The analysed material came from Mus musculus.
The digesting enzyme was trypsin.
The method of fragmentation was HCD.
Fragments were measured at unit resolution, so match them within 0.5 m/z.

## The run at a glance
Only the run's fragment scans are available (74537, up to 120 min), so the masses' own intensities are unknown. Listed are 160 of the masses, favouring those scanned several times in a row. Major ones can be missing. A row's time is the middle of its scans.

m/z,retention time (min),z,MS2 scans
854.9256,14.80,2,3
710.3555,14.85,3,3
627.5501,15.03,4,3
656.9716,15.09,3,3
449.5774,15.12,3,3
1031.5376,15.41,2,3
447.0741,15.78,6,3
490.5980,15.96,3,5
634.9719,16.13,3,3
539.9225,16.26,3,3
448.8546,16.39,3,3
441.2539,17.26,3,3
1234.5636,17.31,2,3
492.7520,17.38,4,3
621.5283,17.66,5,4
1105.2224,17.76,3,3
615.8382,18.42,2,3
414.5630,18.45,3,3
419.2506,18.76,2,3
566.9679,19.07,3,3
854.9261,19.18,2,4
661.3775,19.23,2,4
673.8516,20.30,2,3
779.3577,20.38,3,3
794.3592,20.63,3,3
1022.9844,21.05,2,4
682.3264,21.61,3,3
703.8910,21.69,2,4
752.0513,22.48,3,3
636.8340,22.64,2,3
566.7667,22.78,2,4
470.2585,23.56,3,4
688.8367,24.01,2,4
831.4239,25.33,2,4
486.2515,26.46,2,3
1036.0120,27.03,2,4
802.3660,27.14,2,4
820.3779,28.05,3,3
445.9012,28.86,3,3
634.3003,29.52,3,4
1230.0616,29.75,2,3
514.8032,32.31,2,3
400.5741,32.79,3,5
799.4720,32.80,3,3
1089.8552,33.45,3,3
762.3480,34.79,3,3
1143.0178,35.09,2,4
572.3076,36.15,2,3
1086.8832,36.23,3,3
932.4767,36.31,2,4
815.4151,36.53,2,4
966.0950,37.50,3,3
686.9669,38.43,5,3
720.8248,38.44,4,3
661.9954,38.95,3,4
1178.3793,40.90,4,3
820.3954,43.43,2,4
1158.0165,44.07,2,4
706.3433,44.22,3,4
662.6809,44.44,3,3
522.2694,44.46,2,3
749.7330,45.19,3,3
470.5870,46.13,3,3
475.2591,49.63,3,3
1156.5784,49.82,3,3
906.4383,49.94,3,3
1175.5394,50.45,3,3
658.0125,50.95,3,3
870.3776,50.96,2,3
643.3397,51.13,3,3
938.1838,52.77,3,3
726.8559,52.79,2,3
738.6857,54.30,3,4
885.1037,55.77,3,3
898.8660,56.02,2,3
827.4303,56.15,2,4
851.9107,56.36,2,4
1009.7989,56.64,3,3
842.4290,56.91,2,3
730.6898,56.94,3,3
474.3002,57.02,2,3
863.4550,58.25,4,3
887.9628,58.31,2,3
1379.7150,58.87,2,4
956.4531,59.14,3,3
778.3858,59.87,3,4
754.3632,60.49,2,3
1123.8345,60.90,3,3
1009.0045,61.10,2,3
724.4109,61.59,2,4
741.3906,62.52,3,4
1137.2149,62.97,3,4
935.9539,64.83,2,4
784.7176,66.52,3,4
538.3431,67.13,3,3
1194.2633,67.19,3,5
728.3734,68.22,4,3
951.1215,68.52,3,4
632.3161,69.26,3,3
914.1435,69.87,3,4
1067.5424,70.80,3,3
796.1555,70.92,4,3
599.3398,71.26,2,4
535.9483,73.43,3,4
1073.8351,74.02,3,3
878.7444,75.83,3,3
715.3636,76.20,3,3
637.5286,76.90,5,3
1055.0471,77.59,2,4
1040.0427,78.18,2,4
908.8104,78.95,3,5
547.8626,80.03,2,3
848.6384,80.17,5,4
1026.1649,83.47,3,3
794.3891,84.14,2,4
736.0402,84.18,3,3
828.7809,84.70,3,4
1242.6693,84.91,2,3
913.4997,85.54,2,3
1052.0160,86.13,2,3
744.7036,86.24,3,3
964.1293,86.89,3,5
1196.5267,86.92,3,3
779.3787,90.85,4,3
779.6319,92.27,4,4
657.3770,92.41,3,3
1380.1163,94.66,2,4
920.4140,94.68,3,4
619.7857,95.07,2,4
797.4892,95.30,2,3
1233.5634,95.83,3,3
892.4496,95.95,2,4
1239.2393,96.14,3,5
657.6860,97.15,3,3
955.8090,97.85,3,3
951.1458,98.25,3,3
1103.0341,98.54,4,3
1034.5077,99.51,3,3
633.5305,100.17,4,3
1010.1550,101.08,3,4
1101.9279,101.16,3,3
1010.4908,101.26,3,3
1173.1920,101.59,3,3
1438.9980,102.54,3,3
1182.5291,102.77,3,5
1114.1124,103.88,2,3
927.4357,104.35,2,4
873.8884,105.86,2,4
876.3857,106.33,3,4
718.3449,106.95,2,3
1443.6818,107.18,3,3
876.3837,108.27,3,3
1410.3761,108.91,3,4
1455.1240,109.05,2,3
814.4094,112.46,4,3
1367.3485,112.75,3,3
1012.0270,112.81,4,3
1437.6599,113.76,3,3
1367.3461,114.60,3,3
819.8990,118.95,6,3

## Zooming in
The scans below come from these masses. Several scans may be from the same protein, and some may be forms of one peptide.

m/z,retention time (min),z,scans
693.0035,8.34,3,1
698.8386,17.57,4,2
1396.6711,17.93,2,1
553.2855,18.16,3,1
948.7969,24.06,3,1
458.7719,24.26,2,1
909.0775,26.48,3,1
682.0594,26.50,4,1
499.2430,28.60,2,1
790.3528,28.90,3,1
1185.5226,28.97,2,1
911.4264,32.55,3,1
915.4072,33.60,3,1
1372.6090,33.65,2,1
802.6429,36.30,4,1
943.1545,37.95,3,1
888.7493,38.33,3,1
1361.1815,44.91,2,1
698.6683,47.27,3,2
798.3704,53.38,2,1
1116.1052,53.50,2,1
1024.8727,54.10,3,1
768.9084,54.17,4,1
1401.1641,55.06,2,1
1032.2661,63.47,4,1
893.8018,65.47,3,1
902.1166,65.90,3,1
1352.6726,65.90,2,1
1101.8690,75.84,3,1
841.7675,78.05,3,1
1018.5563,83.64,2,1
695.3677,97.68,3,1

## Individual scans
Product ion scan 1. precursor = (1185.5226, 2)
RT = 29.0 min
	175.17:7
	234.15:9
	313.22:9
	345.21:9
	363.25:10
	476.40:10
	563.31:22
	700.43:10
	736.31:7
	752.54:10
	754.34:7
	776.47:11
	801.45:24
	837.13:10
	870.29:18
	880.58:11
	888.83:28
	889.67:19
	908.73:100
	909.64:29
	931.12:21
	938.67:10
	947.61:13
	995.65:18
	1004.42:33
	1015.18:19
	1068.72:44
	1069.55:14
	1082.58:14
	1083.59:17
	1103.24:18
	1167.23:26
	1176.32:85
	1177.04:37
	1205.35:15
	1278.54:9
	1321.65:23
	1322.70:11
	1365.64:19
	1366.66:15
Ions assigned: 1176.32 prec-H2O²⁺, 1068.72 b_20²⁺, 1004.42 b_9, 801.45 y_7, 563.31 y_5, 931.12 y_18²⁺, 1365.64 y_13, 995.65 y_19²⁺, 1366.66 y_13 13C, 947.61 b_18²⁺, 880.58 y_17²⁺, 476.40 y_4, 837.13 y_16²⁺, 700.43 y_6, 363.25 y_3, 234.15 y_2, 1278.54 y_12, 345.21 y_3-H2O, 736.31 b_7-H2O, 754.34 b_7
Rank 1: YCIETSGIHSSGSMDTHSLESK at M+1, 99%
From: Supervillin (Svil, Q8K4L3)

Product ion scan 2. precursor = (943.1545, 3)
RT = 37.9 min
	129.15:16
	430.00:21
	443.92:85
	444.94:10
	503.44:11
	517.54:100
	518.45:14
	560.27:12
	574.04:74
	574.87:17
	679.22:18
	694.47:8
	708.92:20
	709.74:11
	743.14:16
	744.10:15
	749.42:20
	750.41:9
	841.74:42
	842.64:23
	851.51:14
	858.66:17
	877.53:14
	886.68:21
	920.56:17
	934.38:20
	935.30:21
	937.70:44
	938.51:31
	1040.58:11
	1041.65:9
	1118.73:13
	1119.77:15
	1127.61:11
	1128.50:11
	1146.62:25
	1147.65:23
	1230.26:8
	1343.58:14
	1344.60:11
Ions assigned: 517.54 b_9²⁺, 443.92 b_8²⁺, 574.04 b_10²⁺, 841.74 y_15²⁺, 1146.62 b_10, 1147.65 b_10 13C, 749.42 b_7, 679.22 b_12²⁺, 129.15 a_1 or y_1-H2O, 743.14 b_13²⁺, 1119.77 b_20²⁺, 1343.58 y_12, 1344.60 y_12 13C, 1127.61 y_10, 1040.58 y_9, 750.41 b_7 13C, 1041.65 y_9 13C
Rank 1: RQQPAPAHFLPIQSESSTFDRVTSK, 90%
From: Supervillin (Svil, Q8K4L3)

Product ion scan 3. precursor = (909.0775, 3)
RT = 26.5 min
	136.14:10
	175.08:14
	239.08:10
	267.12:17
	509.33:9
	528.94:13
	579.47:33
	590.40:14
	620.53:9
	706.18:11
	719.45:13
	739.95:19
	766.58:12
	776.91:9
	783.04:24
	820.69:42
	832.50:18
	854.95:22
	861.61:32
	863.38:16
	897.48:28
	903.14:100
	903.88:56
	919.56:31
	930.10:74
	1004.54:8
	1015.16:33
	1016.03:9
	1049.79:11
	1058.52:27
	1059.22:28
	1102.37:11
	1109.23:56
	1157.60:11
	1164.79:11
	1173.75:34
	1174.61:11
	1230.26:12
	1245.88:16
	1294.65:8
Ions assigned: 903.14 prec-H2O³⁺, 930.10 y_17²⁺, 1109.23 y_21²⁺, 903.88 b_17²⁺, 820.69 y_23³⁺, 1173.75 y_22²⁺, 1015.16 y_19²⁺, 579.47 y_10²⁺, 861.61 y_16²⁺, 919.56 y_8, 1058.52 y_20²⁺, 783.04 y_22³⁺, 854.95 y_24³⁺, 739.95 y_21³⁺, 832.50 y_7, 267.12 b_2, 590.40 y_5, 175.08 y_1, 719.45 y_6, 528.94 y_9²⁺, 1230.26 y_23²⁺, 1164.79 y_22-H2O²⁺, 1157.60 y_10, 706.18 y_20³⁺, 239.08 a_2, 136.14 Imm-Y, 509.33 b_4, 620.53 y_17³⁺, 1004.54 b_9
Rank 1: YCIETSGIHSSGSMDTHSLESKAER, 99%
From: Supervillin (Svil, Q8K4L3)

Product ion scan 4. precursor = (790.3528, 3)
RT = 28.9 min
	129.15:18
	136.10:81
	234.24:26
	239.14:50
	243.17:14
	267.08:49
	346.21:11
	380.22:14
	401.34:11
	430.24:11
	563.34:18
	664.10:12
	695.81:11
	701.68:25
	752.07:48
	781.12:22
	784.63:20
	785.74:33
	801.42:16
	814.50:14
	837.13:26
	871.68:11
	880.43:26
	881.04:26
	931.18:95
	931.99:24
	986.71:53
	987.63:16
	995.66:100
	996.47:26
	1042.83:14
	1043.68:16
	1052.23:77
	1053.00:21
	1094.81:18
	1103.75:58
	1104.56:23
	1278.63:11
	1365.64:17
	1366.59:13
Compared with scan 3, this peptide measures about 356.17 Da lighter. Recurring here: that scan's b_2. Moved by the same mass, divided by the ion's charge: that scan's y_5 to 234.24 (y_2 here), y_8 to 563.34 (y_5 here), y_10 to 801.42 (y_7 here), y_10²⁺ to 401.34 (y_7²⁺ here), y_17²⁺ to 752.07 (y_14²⁺ here).
Ions assigned: 995.66 y_19²⁺, 931.18 y_18²⁺, 136.10 Imm-Y, 1052.23 y_20²⁺, 1103.75 y_21²⁺, 239.14 a_2, 267.08 b_2, 752.07 y_14²⁺, 880.43 y_17²⁺, 837.13 y_16²⁺, 234.24 y_2, 1094.81 y_21-H2O²⁺, 563.34 y_5, 129.15 y_1-H2O, 1365.64 y_13, 801.42 y_7, 380.22 b_3, 1366.59 y_13 13C, 871.68 y_17-H2O²⁺, 1278.63 y_12, 401.34 y_7²⁺, 346.21 y_3-NH3
Rank 1: YCIETSGIHSSGSMDTHSLESK, 99%
From: Supervillin (Svil, Q8K4L3)

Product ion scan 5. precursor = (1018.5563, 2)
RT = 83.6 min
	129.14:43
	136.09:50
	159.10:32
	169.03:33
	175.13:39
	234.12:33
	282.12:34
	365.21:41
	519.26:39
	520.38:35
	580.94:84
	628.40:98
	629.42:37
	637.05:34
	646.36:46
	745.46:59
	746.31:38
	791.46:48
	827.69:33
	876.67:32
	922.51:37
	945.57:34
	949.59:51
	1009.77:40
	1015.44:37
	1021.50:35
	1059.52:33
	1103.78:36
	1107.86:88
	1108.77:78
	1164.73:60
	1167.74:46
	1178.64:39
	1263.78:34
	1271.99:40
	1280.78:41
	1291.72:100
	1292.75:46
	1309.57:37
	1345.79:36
Ions assigned: 1291.72 b_13, 745.46 y_7, 949.59 b_9, 136.09 Imm-Y, 646.36 b_13²⁺, 1292.75 b_13 13C, 129.14 a_1 or y_1-H2O, 365.21 y_3, 1009.77 prec-H2O²⁺, 1178.64 b_12, 945.57 b_19²⁺, 234.12 y_2
Rank 1: RYAICSALAASALPALVMSK, 90%
From: Large ribosomal subunit protein uL4 (Rpl4, Q9D8E6)

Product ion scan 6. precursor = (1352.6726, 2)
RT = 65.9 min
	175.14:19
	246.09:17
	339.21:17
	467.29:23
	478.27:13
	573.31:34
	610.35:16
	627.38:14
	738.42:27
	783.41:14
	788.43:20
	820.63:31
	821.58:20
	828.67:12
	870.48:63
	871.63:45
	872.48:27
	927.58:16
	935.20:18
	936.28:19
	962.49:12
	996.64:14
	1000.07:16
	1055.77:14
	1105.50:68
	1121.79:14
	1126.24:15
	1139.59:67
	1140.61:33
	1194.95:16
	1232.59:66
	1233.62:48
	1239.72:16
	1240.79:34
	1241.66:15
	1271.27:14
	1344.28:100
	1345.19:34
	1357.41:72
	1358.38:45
Ions assigned: 1105.50 y_21²⁺, 1139.59 y_11, 870.48 y_8, 871.63 y_8 13C, 1240.79 y_24²⁺, 573.31 y_5, 1140.61 y_11 13C, 175.14 y_1, 936.28 y_18²⁺, 246.09 y_2, 1000.07 y_19²⁺, 783.41 y_7, 478.27 b_5-H2O, 962.49 b_9
Rank 1: [-17.0265]-QIPSSPLQQPASPNHPGDSPLPTEAR, 90%
From: Supervillin (Svil, Q8K4L3)

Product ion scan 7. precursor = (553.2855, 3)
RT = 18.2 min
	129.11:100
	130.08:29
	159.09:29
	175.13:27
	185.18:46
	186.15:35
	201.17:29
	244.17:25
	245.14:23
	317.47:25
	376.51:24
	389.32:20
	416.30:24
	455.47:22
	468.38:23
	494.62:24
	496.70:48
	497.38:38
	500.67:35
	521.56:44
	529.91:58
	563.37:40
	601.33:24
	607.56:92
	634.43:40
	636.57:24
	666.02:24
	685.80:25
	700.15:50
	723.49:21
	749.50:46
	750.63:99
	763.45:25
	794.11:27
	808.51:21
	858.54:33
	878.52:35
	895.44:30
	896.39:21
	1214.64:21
Ions assigned: 750.63 y_12²⁺, 607.56 y_9²⁺, 529.91 y_13³⁺, 700.15 y_11²⁺, 749.50 y_5, 563.37 y_4, 878.52 y_6, 500.67 y_12³⁺, 794.11 y_13²⁺, 175.13 y_1, 763.45 b_8-NH3, 416.30 y_3, 455.47 b_9²⁺, 1214.64 a_11
Rank 1: ASTGKPTHEWFLQR, 99%
From: Supervillin (Svil, Q8K4L3)

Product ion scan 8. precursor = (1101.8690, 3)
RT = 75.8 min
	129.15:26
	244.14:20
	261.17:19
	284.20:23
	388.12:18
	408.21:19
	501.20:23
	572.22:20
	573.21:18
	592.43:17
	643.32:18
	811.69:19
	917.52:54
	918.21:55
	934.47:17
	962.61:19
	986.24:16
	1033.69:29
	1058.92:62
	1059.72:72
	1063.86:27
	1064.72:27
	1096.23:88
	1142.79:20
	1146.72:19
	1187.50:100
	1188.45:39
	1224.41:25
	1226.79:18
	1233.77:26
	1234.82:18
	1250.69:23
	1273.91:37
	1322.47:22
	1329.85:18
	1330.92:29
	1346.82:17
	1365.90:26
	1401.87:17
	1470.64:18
Ions assigned: 1187.50 b_11, 1096.23 prec-H2O³⁺, 1058.92 y_20²⁺, 917.52 y_17²⁺, 1188.45 b_11 13C, 1033.69 y_9, 1063.86 y_30³⁺, 1233.77 y_11, 129.15 y_1-H2O, 244.14 b_2, 261.17 y_2, 962.61 y_8, 408.21 y_3, 1146.72 y_10, 811.69 y_15²⁺, 1470.64 b_14, 1329.85 y_12-NH3, 1234.82 y_11 13C, 592.43 y_5, 1346.82 y_12
Rank 1: DQANEGRESAEPGEPDSSTLSLAEKLALFNK, 90%
From: Supervillin (Svil, Q8K4L3)

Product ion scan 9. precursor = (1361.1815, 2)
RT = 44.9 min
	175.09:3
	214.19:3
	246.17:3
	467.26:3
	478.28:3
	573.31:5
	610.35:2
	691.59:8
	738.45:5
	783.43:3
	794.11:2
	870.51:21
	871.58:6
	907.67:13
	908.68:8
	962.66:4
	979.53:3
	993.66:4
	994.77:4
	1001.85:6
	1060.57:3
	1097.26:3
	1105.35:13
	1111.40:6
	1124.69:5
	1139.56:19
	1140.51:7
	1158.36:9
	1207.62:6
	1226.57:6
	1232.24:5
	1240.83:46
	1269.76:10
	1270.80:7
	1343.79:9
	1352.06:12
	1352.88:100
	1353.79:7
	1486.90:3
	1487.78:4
Relative to scan 6, this peptide measures about 17.02 Da heavier. Shared peaks include that scan's y_1, y_2, y_5, y_7, y_8, y_11, y_21²⁺ and y_24²⁺. Moved by the same mass: that scan's b_9 to 979.53.
Ions assigned: 1240.83 y_24²⁺, 870.51 y_8, 1139.56 y_11, 1105.35 y_21²⁺, 1352.06 prec-H2O²⁺, 1140.51 y_11 13C, 871.58 y_8 13C, 573.31 y_5, 962.66 b_9-NH3, 1487.78 y_14, 175.09 y_1, 979.53 b_9, 246.17 y_2, 783.43 y_7, 214.19 a_2, 610.35 b_6
Rank 1: QIPSSPLQQPASPNHPGDSPLPTEAR, 90%
From: Supervillin (Svil, Q8K4L3)

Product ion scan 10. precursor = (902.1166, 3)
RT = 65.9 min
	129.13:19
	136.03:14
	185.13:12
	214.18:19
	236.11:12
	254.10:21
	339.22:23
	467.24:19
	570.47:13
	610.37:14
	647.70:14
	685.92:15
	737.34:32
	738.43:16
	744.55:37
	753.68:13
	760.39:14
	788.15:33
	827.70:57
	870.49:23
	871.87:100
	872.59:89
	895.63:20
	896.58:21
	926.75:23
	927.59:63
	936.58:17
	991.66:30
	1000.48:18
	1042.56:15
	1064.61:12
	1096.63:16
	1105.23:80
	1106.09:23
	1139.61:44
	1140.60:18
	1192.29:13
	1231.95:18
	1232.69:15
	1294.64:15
Same neutral mass as scan 6, in a different charge state and at about the same time. Recurring here: scan 6's y_8, y_11, y_19²⁺ and y_21²⁺.
Ions assigned: 871.87 y_17²⁺, 1105.23 y_21²⁺, 827.70 y_24³⁺, 1139.61 y_11, 744.55 y_14²⁺, 788.15 y_15²⁺, 737.34 y_21³⁺, 870.49 y_8, 1140.60 y_11 13C, 1000.48 y_19²⁺, 1042.56 y_10, 570.47 y_11²⁺, 1192.29 y_23²⁺
Rank 1: [-17.0265]-QIPSSPLQQPASPNHPGDSPLPTEAR, 90%
From: Supervillin (Svil, Q8K4L3)

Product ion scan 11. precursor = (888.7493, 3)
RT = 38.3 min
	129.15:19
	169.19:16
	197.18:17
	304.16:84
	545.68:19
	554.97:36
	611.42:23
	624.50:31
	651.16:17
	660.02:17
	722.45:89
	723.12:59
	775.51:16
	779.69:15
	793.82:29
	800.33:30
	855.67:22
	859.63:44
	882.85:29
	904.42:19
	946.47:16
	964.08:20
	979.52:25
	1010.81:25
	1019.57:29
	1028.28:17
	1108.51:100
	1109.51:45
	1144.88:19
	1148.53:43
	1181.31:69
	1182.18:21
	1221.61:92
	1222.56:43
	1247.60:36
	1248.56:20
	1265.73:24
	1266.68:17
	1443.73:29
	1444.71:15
Ions assigned: 1108.51 b_10, 1221.61 b_11, 722.45 y_12²⁺, 304.16 y_2, 1181.31 b_21²⁺, 1109.51 b_10 13C, 1222.56 b_11 13C, 1148.53 y_9, 1247.60 y_10, 554.97 b_10²⁺, 624.50 y_10²⁺, 1443.73 y_12, 882.85 prec-H2O³⁺, 1019.57 y_8, 979.52 b_9, 611.42 b_11²⁺, 1248.56 y_10 13C, 904.42 y_7, 660.02 b_12²⁺, 651.16 b_5 or b_12-H2O²⁺, 775.51 y_6, 1444.71 y_12 13C
Rank 1: ESDRYPSGSEIPVVEDEEKVDER, 99%
From: Supervillin (Svil, Q8K4L3)

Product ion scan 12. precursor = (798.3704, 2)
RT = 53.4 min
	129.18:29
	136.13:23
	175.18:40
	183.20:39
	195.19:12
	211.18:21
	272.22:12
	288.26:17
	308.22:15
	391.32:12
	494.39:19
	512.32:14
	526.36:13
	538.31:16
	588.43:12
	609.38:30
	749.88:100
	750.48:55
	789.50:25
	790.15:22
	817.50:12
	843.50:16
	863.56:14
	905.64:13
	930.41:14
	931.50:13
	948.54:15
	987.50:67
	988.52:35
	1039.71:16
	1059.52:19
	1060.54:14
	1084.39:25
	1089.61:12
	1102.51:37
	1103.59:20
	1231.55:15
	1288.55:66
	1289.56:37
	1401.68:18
Ions assigned: 749.88 y_14²⁺, 987.50 y_9, 1288.55 y_12, 175.18 y_1, 1102.51 y_10, 1289.56 y_12 13C, 988.52 y_9 13C, 609.38 b_6, 789.50 prec-H2O²⁺, 1103.59 y_10 13C, 494.39 b_5 or y_9²⁺, 1401.68 y_13, 843.50 y_7, 538.31 y_4, 308.22 b_3, 1231.55 y_11, 930.41 y_8, 391.32 y_3, 195.19 b_2
Rank 1: PPLGEDGSSAFFSER, 99%
From: Supervillin (Svil, Q8K4L3)

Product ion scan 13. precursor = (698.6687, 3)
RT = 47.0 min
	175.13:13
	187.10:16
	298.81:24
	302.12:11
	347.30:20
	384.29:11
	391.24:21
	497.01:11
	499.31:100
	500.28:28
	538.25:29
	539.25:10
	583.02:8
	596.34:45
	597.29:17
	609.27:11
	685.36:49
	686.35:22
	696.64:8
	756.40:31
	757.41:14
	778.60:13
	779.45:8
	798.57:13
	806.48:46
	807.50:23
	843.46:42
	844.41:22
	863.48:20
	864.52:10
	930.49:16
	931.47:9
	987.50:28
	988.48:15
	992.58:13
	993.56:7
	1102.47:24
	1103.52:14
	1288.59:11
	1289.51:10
Compared with scan 12, the neutral mass is about 498.26 Da heavier. Recurring here: that scan's y_1, y_3, y_4, y_7, y_8, y_9, y_10 and y_12. Shifted by that mass: scan 12's b_3 to 806.48 (b_7 here).
Ions assigned: 499.31 b_4, 685.36 y_5, 806.48 b_7, 596.34 b_5, 843.46 y_7, 756.40 y_6, 538.25 y_4, 500.28 b_4 13C, 987.50 y_9, 1102.47 y_10, 298.81 b_5²⁺, 807.50 b_7 13C, 686.35 y_5 13C, 844.41 y_7 13C, 391.24 y_3, 347.30 b_6²⁺, 863.48 b_8, 597.29 b_5 13C, 930.49 y_8, 988.48 y_9 13C, 757.41 y_6 13C, 1103.52 y_10 13C, 175.13 y_1, 798.57 y_15²⁺, 992.58 b_9, 384.29 b_3, 1288.59 y_12, 497.01 b_9²⁺, 1289.51 y_12 13C, 539.25 y_4 13C, 864.52 b_8 13C, 931.47 y_8 13C, 583.02 b_11²⁺, 696.64 b_14-H2O²⁺, 993.56 b_9 13C
Rank 1: RVQDPPLGEDGSSAFFSER, 99%
From: Supervillin (Svil, Q8K4L3)

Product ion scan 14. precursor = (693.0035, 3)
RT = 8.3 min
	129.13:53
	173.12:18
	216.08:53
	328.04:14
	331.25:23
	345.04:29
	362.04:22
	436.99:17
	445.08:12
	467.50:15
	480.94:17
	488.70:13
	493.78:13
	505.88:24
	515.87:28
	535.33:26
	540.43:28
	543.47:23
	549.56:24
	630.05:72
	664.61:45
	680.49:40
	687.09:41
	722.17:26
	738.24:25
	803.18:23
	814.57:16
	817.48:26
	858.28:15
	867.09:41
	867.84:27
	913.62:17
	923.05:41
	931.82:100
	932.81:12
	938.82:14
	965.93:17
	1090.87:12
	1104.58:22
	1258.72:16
Ions assigned: 931.82 y_17²⁺, 630.05 y_12²⁺, 129.13 y_1-H2O, 216.08 b_2, 687.09 prec-H2O³⁺, 867.09 y_16²⁺, 680.49 y_13²⁺, 345.04 b_3 or y_6²⁺, 535.33 y_15³⁺, 817.48 y_7, 738.24 y_14²⁺, 549.56 b_15³⁺, 331.25 y_3, 1104.58 y_10, 173.12 b_3²⁺, 965.93 b_18²⁺, 1258.72 y_12, 814.57 b_15-H2O²⁺
Rank 1: SKEEEDTPGSSLEKQTPSK, 99%
From: Supervillin (Svil, Q8K4L3)

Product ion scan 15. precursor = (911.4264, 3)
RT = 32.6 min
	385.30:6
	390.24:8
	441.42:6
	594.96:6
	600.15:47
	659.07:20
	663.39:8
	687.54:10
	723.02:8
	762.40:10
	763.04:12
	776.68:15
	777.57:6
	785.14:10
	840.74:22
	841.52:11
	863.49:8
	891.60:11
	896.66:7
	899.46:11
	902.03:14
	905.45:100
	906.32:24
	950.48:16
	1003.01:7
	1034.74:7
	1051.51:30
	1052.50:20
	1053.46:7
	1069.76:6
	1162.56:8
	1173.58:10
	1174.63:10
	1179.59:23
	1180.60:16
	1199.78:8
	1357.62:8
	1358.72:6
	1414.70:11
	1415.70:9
Ions assigned: 905.45 prec-H2O³⁺, 1051.51 y_10, 1179.59 y_11, 659.07 y_12²⁺, 1052.50 y_10 13C, 950.48 y_9, 1180.60 y_11 13C, 687.54 y_13²⁺, 390.24 y_4, 663.39 y_6, 1162.56 y_11-NH3, 863.49 y_8, 723.02 y_14²⁺, 594.96 b_16³⁺, 385.30 b_3
Rank 1: NNRQP[+15.9949]YAVSELAGHQTSAESWGTGR, 30%
From: Large ribosomal subunit protein uL4 (Rpl4, Q9D8E6), if the peptide is right

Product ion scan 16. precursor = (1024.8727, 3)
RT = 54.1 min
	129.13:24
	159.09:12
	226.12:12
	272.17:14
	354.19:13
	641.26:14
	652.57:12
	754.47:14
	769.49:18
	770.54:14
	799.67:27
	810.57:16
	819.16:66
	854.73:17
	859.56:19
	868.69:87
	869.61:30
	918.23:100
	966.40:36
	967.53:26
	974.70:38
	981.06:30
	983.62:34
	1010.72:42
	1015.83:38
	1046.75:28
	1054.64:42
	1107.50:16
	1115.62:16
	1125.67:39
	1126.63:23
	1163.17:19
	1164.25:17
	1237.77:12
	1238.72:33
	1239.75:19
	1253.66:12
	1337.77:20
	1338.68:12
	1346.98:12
Ions assigned: 918.23 b_16²⁺, 868.69 b_15²⁺, 819.16 b_14²⁺, 1054.64 y_10, 1125.67 y_11, 974.70 b_17²⁺, 966.40 b_8, 983.62 y_9, 1238.72 y_12, 967.53 b_8 13C, 129.13 y_1-H2O, 1126.63 y_11 13C, 1337.77 y_13, 859.56 b_15-H2O²⁺, 1239.75 y_12 13C, 769.49 y_7, 754.47 b_13²⁺, 641.26 y_6, 1338.68 y_13 13C
Rank 1: LQDRSHTQPITTEEVVIAATLQASAHQK, 90%
From: a variant or close relative of Supervillin (Svil, Q8K4L3)

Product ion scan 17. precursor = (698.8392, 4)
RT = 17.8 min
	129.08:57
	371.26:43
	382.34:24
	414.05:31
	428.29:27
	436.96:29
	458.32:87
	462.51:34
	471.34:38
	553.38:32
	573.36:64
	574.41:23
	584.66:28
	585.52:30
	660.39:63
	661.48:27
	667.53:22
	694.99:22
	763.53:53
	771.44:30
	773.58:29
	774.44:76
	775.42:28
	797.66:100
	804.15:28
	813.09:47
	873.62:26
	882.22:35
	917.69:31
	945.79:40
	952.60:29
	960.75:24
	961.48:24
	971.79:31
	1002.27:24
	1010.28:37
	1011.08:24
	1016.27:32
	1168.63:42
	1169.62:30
Ions assigned: 458.32 y_4, 774.44 y_7, 573.36 y_5, 660.39 y_6, 813.09 b_15²⁺, 371.26 y_3, 1168.63 y_11, 945.79 b_18²⁺, 1010.28 b_19²⁺, 882.22 y_16²⁺, 917.69 y_17²⁺, 771.44 b_7, 1169.62 y_11 13C, 436.96 b_8²⁺, 775.42 y_7 13C, 804.15 b_15-H2O²⁺, 428.29 b_4, 661.48 y_6 13C, 873.62 b_25³⁺ or y_16-NH3²⁺, 574.41 y_5 13C
Rank 1: KLSVDNNTSATDYKSPPAENSDSPVR, 99%
From: Supervillin (Svil, Q8K4L3)

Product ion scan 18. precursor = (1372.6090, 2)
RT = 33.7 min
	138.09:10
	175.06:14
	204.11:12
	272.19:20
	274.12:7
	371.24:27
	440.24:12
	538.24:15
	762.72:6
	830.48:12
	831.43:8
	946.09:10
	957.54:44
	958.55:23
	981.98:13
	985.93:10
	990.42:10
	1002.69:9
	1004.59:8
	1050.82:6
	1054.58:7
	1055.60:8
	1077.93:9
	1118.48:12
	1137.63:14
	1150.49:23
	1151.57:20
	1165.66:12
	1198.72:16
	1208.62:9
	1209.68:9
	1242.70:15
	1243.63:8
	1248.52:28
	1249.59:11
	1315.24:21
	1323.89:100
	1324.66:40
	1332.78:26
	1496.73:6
Ions assigned: 1323.89 prec-H3PO4²⁺, 957.54 y_17²⁺, 1248.52 y_11, 371.24 y_3, 1150.49 y_11-H3PO4, 272.19 a_3, 538.24 y_4, 175.06 y_1, 1118.48 b_11, 1165.66 y_21²⁺, 440.24 y_4-H3PO4, 1249.59 y_11 13C, 946.09 b_18²⁺, 1002.69 y_19-H3PO4²⁺, 831.43 b_8, 274.12 y_2, 1054.58 y_9, 1496.73 b_14
Rank 1: LSVDNNTSATDYKSPPAENSDS[+79.9663]PVR, 98%
From: Supervillin (Svil, Q8K4L3)

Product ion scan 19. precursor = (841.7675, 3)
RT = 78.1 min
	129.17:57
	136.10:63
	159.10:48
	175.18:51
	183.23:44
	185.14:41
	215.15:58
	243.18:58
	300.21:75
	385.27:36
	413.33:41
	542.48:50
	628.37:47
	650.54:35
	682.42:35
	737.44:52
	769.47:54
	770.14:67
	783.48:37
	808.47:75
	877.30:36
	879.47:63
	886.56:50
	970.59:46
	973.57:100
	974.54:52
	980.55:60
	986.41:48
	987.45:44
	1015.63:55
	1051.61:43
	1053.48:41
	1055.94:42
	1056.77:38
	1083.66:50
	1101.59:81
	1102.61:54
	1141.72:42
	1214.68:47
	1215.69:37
Ions assigned: 973.57 y_9, 1101.59 y_10, 300.21 b_3, 243.18 b_2, 215.15 a_2, 769.47 y_14²⁺, 1102.61 y_10 13C, 974.54 y_9 13C, 175.18 y_1, 542.48 b_5 or b_10²⁺, 886.56 y_8, 986.41 b_9, 1214.68 y_11, 1055.94 y_19²⁺ or b_20²⁺, 413.33 b_4 or y_3, 1215.69 y_11 13C, 783.48 y_7, 877.30 y_16²⁺, 682.42 y_6
Rank 1: LEGIENDSQPILLQSCTGLVTHR, 99%
From: Supervillin (Svil, Q8K4L3)

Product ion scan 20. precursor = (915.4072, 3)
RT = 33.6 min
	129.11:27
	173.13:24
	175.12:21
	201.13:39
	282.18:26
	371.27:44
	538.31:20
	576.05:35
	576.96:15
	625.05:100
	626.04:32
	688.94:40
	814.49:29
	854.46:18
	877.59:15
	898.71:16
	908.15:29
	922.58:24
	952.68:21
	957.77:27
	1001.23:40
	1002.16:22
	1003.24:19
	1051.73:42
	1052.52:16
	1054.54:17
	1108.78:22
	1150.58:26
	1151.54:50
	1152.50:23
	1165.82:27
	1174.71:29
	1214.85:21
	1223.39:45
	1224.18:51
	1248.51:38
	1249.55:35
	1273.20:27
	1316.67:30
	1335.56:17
The same neutral mass as scan 18, at another charge and at about the same time. Recurring here: scan 18's y_1, y_3, y_4, y_9, y_11, y_17²⁺ and y_21²⁺.
Ions assigned: 625.05 y_11²⁺, 1151.54 y_10, 1223.39 y_22²⁺, 371.27 y_3, 1051.73 y_19²⁺, 1001.23 y_18²⁺, 201.13 b_2, 1248.51 y_11, 576.05 y_11-H3PO4²⁺ or y_10²⁺, 1249.55 y_11 13C, 1165.82 y_21²⁺, 957.77 y_17²⁺, 1150.58 y_11-H3PO4, 282.18 b_3-H2O, 173.13 a_2, 1152.50 y_10 13C, 1108.78 y_20²⁺, 175.12 y_1, 538.31 y_4, 854.46 y_7, 1335.56 y_12, 1054.54 y_9
Rank 1: LSVDNNTSATDYKSPPAENSDS[+79.9663]PVR, 95%
From: Supervillin (Svil, Q8K4L3)

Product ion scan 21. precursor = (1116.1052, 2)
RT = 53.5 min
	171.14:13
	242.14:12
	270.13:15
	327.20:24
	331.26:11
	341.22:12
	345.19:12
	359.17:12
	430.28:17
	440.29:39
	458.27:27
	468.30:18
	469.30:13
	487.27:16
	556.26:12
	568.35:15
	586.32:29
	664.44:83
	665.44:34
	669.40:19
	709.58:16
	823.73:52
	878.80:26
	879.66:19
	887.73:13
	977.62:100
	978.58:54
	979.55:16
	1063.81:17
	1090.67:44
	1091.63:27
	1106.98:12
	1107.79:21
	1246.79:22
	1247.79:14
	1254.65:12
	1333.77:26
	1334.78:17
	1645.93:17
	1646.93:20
Ions assigned: 977.62 y_9, 664.44 y_6, 978.58 y_9 13C, 823.73 y_16²⁺, 1090.67 y_10, 440.29 b_5-H2O, 665.44 y_6 13C, 586.32 b_6, 1091.63 y_10 13C, 458.27 b_5, 1333.77 y_13, 327.20 b_4-H2O, 1246.79 y_12, 1646.93 b_17-H2O, 468.30 y_4, 430.28 a_5, 1334.78 y_13 13C, 1645.93 y_16, 568.35 b_6-H2O, 1247.79 y_12 13C, 887.73 y_17²⁺, 171.14 b_2, 1254.65 b_13, 345.19 b_4, 242.14 y_2-H2O, 1106.98 prec-H2O²⁺, 331.26 y_3
Rank 1: AVSSLQPSQSGVLPTDPVHAIK, 99%
From: Supervillin (Svil, Q8K4L3)

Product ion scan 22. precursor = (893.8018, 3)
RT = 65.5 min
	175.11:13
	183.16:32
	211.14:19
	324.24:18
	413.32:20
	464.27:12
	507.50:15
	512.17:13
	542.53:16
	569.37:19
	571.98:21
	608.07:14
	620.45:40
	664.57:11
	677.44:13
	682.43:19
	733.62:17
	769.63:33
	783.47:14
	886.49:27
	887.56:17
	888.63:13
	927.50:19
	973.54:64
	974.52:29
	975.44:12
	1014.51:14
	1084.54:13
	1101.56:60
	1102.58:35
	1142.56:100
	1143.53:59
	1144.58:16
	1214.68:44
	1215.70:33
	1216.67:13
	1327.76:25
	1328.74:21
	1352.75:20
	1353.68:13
Relative to scan 19, this peptide measures about 156.10 Da heavier. Shared peaks include that scan's y_1, y_6, y_7, y_8, y_9, y_10, y_11 and y_14²⁺. Moved by the same mass: that scan's b_9 to 1142.56 (b_10 here).
Ions assigned: 1142.56 b_10, 973.54 y_9, 1101.56 y_10, 1143.53 b_10 13C, 1214.68 y_11, 620.45 b_11²⁺, 1102.58 y_10 13C, 1215.70 y_11 13C, 769.63 y_14²⁺, 974.52 y_9 13C, 886.49 y_8, 1327.76 y_12, 571.98 b_10²⁺, 1328.74 y_12 13C, 1352.75 b_12, 413.32 y_3, 927.50 b_8, 569.37 b_5, 682.43 y_6, 887.56 y_8 13C, 733.62 b_13²⁺, 1014.51 b_9, 783.47 y_7, 608.07 y_11²⁺, 1353.68 b_12 13C, 175.11 y_1, 1084.54 y_10-NH3 or b_20²⁺, 464.27 b_8²⁺, 664.57 y_12²⁺
Rank 1: RLEGIENDSQPILLQSCTGLVTHR, 99%
From: Supervillin (Svil, Q8K4L3)

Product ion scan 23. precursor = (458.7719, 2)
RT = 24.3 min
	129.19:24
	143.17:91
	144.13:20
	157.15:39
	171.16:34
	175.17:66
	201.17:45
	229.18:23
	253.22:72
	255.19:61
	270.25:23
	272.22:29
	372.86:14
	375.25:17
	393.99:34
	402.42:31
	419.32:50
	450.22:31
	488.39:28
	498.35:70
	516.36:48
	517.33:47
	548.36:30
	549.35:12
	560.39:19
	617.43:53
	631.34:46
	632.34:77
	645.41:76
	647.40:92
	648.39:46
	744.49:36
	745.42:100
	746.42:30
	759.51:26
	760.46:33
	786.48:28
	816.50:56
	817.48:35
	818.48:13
Ions assigned: 647.40 y_5, 645.41 b_5, 253.22 b_2-NH3, 498.35 b_4, 175.17 y_1, 419.32 y_3, 648.39 y_5 13C, 157.15 y_1-H2O, 402.42 y_6²⁺, 548.36 y_4, 272.22 y_2, 786.48 y_6-NH3, 270.25 b_2, 549.35 y_4 13C
Rank 1: LRVEFPR, 90%

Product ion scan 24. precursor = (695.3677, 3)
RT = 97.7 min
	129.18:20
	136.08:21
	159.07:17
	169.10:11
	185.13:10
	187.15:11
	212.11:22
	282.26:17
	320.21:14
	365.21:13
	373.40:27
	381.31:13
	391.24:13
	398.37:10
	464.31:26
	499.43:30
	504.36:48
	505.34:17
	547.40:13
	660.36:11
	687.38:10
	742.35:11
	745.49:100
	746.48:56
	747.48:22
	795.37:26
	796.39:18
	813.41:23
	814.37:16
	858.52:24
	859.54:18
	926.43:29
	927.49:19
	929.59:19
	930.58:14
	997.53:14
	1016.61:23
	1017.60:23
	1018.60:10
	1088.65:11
Compared with scan 5, this peptide measures about 47.98 Da heavier. The peaks in common include scan 5's y_3 and y_7. Shifted by that mass: scan 5's b_9 to 997.53.
Ions assigned: 745.49 y_7, 746.48 y_7 13C, 504.36 b_4, 499.43 b_9²⁺, 926.43 b_8, 373.40 y_7²⁺, 795.37 b_7-H2O, 464.31 y_4, 858.52 y_8, 1016.61 y_10, 813.41 b_7, 136.08 Imm-Y, 129.18 a_1 or y_1-H2O, 929.59 y_9, 927.49 b_8 13C, 505.34 b_4 13C, 814.37 b_7 13C, 320.21 b_2, 930.58 y_9 13C, 997.53 b_9, 365.21 y_3, 391.24 b_3, 742.35 b_6
Rank 1: RYAIC[+47.9847]SALAASALPALVMSK, 85%
From: Large ribosomal subunit protein uL4 (Rpl4, Q9D8E6)

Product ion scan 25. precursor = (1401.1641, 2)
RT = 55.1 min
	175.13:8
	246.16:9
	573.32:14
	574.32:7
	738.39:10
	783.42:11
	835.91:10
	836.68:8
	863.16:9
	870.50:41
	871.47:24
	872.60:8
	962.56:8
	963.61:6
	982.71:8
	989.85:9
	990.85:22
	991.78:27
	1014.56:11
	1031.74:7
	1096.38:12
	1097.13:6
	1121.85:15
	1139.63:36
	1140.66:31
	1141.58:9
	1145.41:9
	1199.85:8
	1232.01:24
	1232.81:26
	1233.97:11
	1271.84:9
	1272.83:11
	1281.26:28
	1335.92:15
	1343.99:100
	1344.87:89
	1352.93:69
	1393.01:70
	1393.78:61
Ions assigned: 1393.01 prec-NH3²⁺, 870.50 y_8, 1139.63 y_11, 1140.66 y_11 13C, 871.47 y_8 13C, 1232.01 y_23²⁺ or y_24-H3PO4²⁺, 573.32 y_5, 1096.38 y_21-H3PO4²⁺ or y_20²⁺, 783.42 y_7, 246.16 y_2, 863.16 y_17-H3PO4²⁺ or y_16²⁺, 1271.84 y_24-H2O²⁺, 1145.41 y_21²⁺, 175.13 y_1, 962.56 b_9-NH3, 574.32 y_5 13C
Rank 1: QIPSSPLQQPAS[+79.9663]PNHPGDSPLPTEAR, 30%; QIPSS[+79.9663]PLQQPASPNHPGDSPLPTEAR, 20%; QIPS[+79.9663]SPLQQPASPNHPGDSPLPTEAR, 5%
From: Supervillin (Svil, Q8K4L3), if the peptide is right

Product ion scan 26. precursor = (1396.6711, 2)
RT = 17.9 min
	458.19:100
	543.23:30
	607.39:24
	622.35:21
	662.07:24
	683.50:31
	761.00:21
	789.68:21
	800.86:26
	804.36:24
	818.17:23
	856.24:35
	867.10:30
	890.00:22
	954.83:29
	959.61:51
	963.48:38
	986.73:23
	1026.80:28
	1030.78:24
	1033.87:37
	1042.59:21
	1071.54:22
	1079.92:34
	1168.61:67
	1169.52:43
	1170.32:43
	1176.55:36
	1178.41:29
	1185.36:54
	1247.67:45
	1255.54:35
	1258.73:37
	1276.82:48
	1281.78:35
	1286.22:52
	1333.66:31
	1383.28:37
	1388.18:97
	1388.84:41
Ions assigned: 458.19 y_4, 1168.61 y_11, 959.61 b_9, 1169.52 y_11 13C, 1255.54 y_12, 543.23 b_5, 1071.54 y_10
Rank 1: KLSVDNNTSATDYKSPPAENSDSPVR, 90%
From: Supervillin (Svil, Q8K4L3)

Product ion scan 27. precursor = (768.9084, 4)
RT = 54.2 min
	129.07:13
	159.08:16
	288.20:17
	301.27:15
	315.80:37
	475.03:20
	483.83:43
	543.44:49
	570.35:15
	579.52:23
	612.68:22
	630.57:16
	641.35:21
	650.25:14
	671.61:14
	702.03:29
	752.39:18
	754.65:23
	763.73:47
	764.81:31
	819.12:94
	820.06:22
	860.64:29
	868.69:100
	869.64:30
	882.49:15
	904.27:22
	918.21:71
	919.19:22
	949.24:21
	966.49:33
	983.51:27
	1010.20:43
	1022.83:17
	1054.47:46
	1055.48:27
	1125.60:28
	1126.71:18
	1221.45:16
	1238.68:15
Same neutral mass as scan 16, in a different charge state and at about the same time. The peaks in common include that scan's b_14²⁺, b_15²⁺, b_16²⁺, y_6, y_9, y_10, y_11 and y_12.
Ions assigned: 868.69 b_15²⁺, 819.12 b_14²⁺, 918.21 b_16²⁺, 1054.47 y_10, 483.83 b_8²⁺, 1010.20 b_18²⁺, 966.49 b_8, 1125.60 y_11, 983.51 y_9, 1055.48 y_10 13C, 579.52 b_15³⁺, 754.65 b_13²⁺, 612.68 b_16³⁺, 641.35 y_6, 949.24 y_18²⁺, 1126.71 y_11 13C, 752.39 y_7-NH3, 570.35 y_5, 882.49 y_8, 1238.68 y_12, 650.25 b_17³⁺, 129.07 y_1-H2O
Rank 1: LQDRSHTQPITTEEVVIAATLQASAHQK, 90%
From: a variant or close relative of Supervillin (Svil, Q8K4L3)

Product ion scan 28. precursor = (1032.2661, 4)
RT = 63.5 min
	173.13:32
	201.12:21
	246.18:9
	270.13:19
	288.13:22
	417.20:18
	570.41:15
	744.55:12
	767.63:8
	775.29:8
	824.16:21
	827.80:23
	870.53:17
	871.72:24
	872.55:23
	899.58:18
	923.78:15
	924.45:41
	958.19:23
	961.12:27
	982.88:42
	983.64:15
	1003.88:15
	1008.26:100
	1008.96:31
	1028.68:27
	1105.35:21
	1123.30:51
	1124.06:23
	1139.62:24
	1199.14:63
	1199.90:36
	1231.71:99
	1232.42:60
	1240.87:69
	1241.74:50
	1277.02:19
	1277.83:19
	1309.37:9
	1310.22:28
Against scan 9, this peptide measures about 1404.69 Da heavier. The peaks in common include scan 9's y_2, y_8, y_11, y_21²⁺ and y_24²⁺.
Ions assigned: 1231.71 y_34³⁺ or y_24-H2O²⁺, 1240.87 y_24²⁺, 1199.14 y_33³⁺, 1123.30 y_31³⁺ or y_32-H3PO4³⁺, 982.88 y_28³⁺, 173.13 a_2, 1139.62 y_11, 827.80 y_24³⁺ or b_22³⁺, 288.13 b_3, 1105.35 y_21²⁺, 201.12 b_2, 824.16 b_14²⁺, 270.13 b_3-H2O, 1277.02 b_23²⁺ or y_36-H3PO4³⁺, 417.20 b_4-H2O, 870.53 y_8, 570.41 y_11²⁺, 744.55 y_14²⁺, 246.18 y_2, 1309.37 y_36³⁺, 775.29 b_14-H3PO4²⁺, 767.63 b_13²⁺
Rank 1: SISFPEVPRS[+79.9663]PKQIPSSPLQQPASPNHPGDSPLPTEAR, 70%; SIS[+79.9663]FPEVPRSPKQIPSSPLQQPASPNHPGDSPLPTEAR, 5%; SISFPEVPRSPKQIPSS[+79.9663]PLQQPASPNHPGDSPLPTEAR, 5%
From: Supervillin (Svil, Q8K4L3)

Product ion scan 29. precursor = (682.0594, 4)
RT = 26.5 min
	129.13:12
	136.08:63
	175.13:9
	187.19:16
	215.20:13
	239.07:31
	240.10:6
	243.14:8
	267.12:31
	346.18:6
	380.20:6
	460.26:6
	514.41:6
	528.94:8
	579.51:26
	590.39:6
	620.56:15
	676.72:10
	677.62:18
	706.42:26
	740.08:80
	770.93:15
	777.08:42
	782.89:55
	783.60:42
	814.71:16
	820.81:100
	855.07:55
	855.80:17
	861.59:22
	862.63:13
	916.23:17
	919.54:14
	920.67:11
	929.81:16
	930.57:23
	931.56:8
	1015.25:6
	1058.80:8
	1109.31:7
The same neutral mass as scan 3, in a different charge state and at about the same time. The peaks in common include that scan's y_19²⁺, y_20²⁺, y_20³⁺, y_21²⁺, y_21³⁺, y_22³⁺, y_23³⁺ and y_24³⁺.
Ions assigned: 820.81 y_23³⁺, 740.08 y_21³⁺, 136.08 Imm-Y, 782.89 y_22³⁺, 855.07 y_24³⁺, 239.07 a_2, 267.12 b_2, 579.51 y_10²⁺, 706.42 y_20³⁺, 861.59 y_16²⁺, 677.62 prec-H2O⁴⁺, 929.81 y_17²⁺, 620.56 y_17³⁺, 919.54 y_8, 175.13 y_1, 528.94 y_9²⁺, 1058.80 y_20²⁺, 1109.31 y_21²⁺, 590.39 y_5, 1015.25 y_19²⁺, 380.20 b_3, 460.26 y_8²⁺
Rank 1: YCIETSGIHSSGSMDTHSLESKAER, 99%
From: Supervillin (Svil, Q8K4L3)

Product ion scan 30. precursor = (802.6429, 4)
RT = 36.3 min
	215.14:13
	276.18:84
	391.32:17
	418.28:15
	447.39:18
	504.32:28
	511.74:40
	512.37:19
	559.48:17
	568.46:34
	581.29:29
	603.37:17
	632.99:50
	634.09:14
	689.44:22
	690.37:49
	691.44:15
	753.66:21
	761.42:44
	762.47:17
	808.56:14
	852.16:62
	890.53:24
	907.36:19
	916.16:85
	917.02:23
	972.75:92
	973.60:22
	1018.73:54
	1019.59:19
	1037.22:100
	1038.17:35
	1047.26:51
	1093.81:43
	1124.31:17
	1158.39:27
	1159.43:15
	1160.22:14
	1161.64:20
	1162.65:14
Ions assigned: 1037.22 y_20²⁺, 972.75 y_19²⁺, 916.16 y_18²⁺, 276.18 y_2, 852.16 y_17²⁺, 1018.73 b_18²⁺, 1047.26 b_19²⁺, 632.99 b_11²⁺, 690.37 y_6, 761.42 y_7, 1093.81 y_21²⁺, 511.74 b_9²⁺, 568.46 b_10²⁺ or y_17³⁺, 581.29 b_5, 504.32 y_4, 1158.39 y_22²⁺, 890.53 y_8, 689.44 b_12²⁺, 753.66 b_13²⁺, 447.39 b_8²⁺, 762.47 y_7 13C, 603.37 y_5, 391.32 y_3, 1124.31 b_21²⁺, 691.44 y_6 13C, 808.56 y_16²⁺
Rank 1: HKDEAPSQELELQSSRAEGPGAEASVLDTR, 99%
From: Supervillin (Svil, Q8K4L3)

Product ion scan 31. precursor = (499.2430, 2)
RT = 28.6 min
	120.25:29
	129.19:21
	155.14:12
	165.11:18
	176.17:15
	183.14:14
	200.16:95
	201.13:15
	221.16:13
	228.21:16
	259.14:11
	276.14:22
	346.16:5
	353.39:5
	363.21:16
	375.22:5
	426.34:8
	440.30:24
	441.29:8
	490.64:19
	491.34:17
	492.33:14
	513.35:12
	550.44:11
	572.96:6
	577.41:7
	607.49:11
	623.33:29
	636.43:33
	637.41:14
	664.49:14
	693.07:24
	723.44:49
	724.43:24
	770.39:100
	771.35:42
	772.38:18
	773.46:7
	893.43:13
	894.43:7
Ions assigned: 770.39 y_6, 200.16 a_2, 771.35 y_6 13C, 623.33 y_5, 120.25 Imm-F, 276.14 y_2, 363.21 y_3, 228.21 b_2, 259.14 y_2-NH3, 346.16 y_3-NH3, 375.22 b_3
Rank 1: NIFMESTR, 99%
From: Supervillin (Svil, Q8K4L3)

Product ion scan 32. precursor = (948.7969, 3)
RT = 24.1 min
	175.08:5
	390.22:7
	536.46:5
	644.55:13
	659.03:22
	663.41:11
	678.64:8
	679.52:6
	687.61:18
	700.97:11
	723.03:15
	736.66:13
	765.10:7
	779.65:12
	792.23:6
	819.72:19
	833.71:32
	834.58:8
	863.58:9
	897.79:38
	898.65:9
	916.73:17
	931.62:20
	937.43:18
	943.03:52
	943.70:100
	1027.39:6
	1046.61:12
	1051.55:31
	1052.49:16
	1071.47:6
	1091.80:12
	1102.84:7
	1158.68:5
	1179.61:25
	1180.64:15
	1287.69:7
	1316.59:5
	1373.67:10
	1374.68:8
Ions assigned: 943.03 prec-H2O³⁺, 897.79 b_16²⁺, 833.71 b_15²⁺, 1051.55 y_10, 1179.61 y_11, 659.03 y_12²⁺, 687.61 y_13²⁺, 937.43 y_18²⁺, 1052.49 y_10 13C, 723.03 y_14²⁺, 1180.64 y_11 13C, 644.55 b_11²⁺, 736.66 b_13²⁺, 779.65 y_15²⁺, 1091.80 b_20²⁺, 700.97 b_12²⁺, 663.41 y_6, 1373.67 y_13, 863.58 y_8, 1374.68 y_13 13C, 390.22 y_4, 1287.69 b_11, 1102.84 y_21²⁺, 765.10 b_14²⁺, 1027.39 b_19²⁺, 1316.59 y_12, 175.08 y_1, 536.46 b_9²⁺, 1158.68 b_10
Rank 1: KNNRQPYAVSELAGHQTSAESWGTGR, 99%
From: Large ribosomal subunit protein uL4 (Rpl4, Q9D8E6)

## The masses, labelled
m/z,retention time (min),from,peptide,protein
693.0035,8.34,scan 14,SKEEEDTPGSSLEKQTPSK,Svil
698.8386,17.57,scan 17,KLSVDNNTSATDYKSPPAENSDSPVR,Svil
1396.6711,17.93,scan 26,KLSVDNNTSATDYKSPPAENSDSPVR,Svil
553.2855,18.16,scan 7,ASTGKPTHEWFLQR,Svil
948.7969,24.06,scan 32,KNNRQPYAVSELAGHQTSAESWGTGR,Rpl4
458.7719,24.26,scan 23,LRVEFPR,-
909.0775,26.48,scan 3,YCIETSGIHSSGSMDTHSLESKAER,Svil
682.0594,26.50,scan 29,YCIETSGIHSSGSMDTHSLESKAER,Svil
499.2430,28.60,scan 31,NIFMESTR,Svil
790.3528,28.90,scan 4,YCIETSGIHSSGSMDTHSLESK,Svil
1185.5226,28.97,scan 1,YCIETSGIHSSGSMDTHSLESK at M+1,Svil
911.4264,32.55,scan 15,NNRQP[+15.9949]YAVSELAGHQTSAESWGTGR (only a guess),"Rpl4, if the peptide is right"
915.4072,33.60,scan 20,LSVDNNTSATDYKSPPAENSDS[+79.9663]PVR,Svil
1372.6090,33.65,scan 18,LSVDNNTSATDYKSPPAENSDS[+79.9663]PVR,Svil
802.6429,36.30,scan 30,HKDEAPSQELELQSSRAEGPGAEASVLDTR,Svil
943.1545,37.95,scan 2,RQQPAPAHFLPIQSESSTFDRVTSK,Svil
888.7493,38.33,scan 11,ESDRYPSGSEIPVVEDEEKVDER,Svil
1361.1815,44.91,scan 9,QIPSSPLQQPASPNHPGDSPLPTEAR,Svil
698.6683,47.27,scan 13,RVQDPPLGEDGSSAFFSER,Svil
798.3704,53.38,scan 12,PPLGEDGSSAFFSER,Svil
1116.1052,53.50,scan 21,AVSSLQPSQSGVLPTDPVHAIK,Svil
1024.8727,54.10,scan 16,LQDRSHTQPITTEEVVIAATLQASAHQK,a variant or close relative of Svil
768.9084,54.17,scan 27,LQDRSHTQPITTEEVVIAATLQASAHQK,a variant or close relative of Svil
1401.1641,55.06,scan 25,QIPSSPLQQPAS[+79.9663]PNHPGDSPLPTEAR (only a guess),"Svil, if the peptide is right"
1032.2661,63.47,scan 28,SISFPEVPRS[+79.9663]PKQIPSSPLQQPASPNHPGDSPLPTEAR (site uncertain),Svil
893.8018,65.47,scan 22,RLEGIENDSQPILLQSCTGLVTHR,Svil
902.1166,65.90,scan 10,[-17.0265]-QIPSSPLQQPASPNHPGDSPLPTEAR,Svil
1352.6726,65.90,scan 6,[-17.0265]-QIPSSPLQQPASPNHPGDSPLPTEAR,Svil
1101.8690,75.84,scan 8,DQANEGRESAEPGEPDSSTLSLAEKLALFNK,Svil
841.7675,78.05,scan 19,LEGIENDSQPILLQSCTGLVTHR,Svil
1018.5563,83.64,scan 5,RYAICSALAASALPALVMSK,Rpl4
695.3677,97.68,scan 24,RYAIC[+47.9847]SALAASALPALVMSK,Rpl4

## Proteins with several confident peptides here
- Scans 1, 2, 3, 4, 6, 7, 8, 9, 10, 11, 12, 13, 14, 16, 17, 18, 19, 20, 21, 22, 26, 27, 28, 29, 30 and 31: 19 peptides of Supervillin (Svil, Q8K4L3) or of its close relatives. Scan 25 may belong here too.
- Scans 5, 24 and 32: 2 peptides of Large ribosomal subunit protein uL4 (Rpl4, Q9D8E6). These scans cover residues 46-71 and 121-140 of its 419 residues. Scan 15 may belong here too.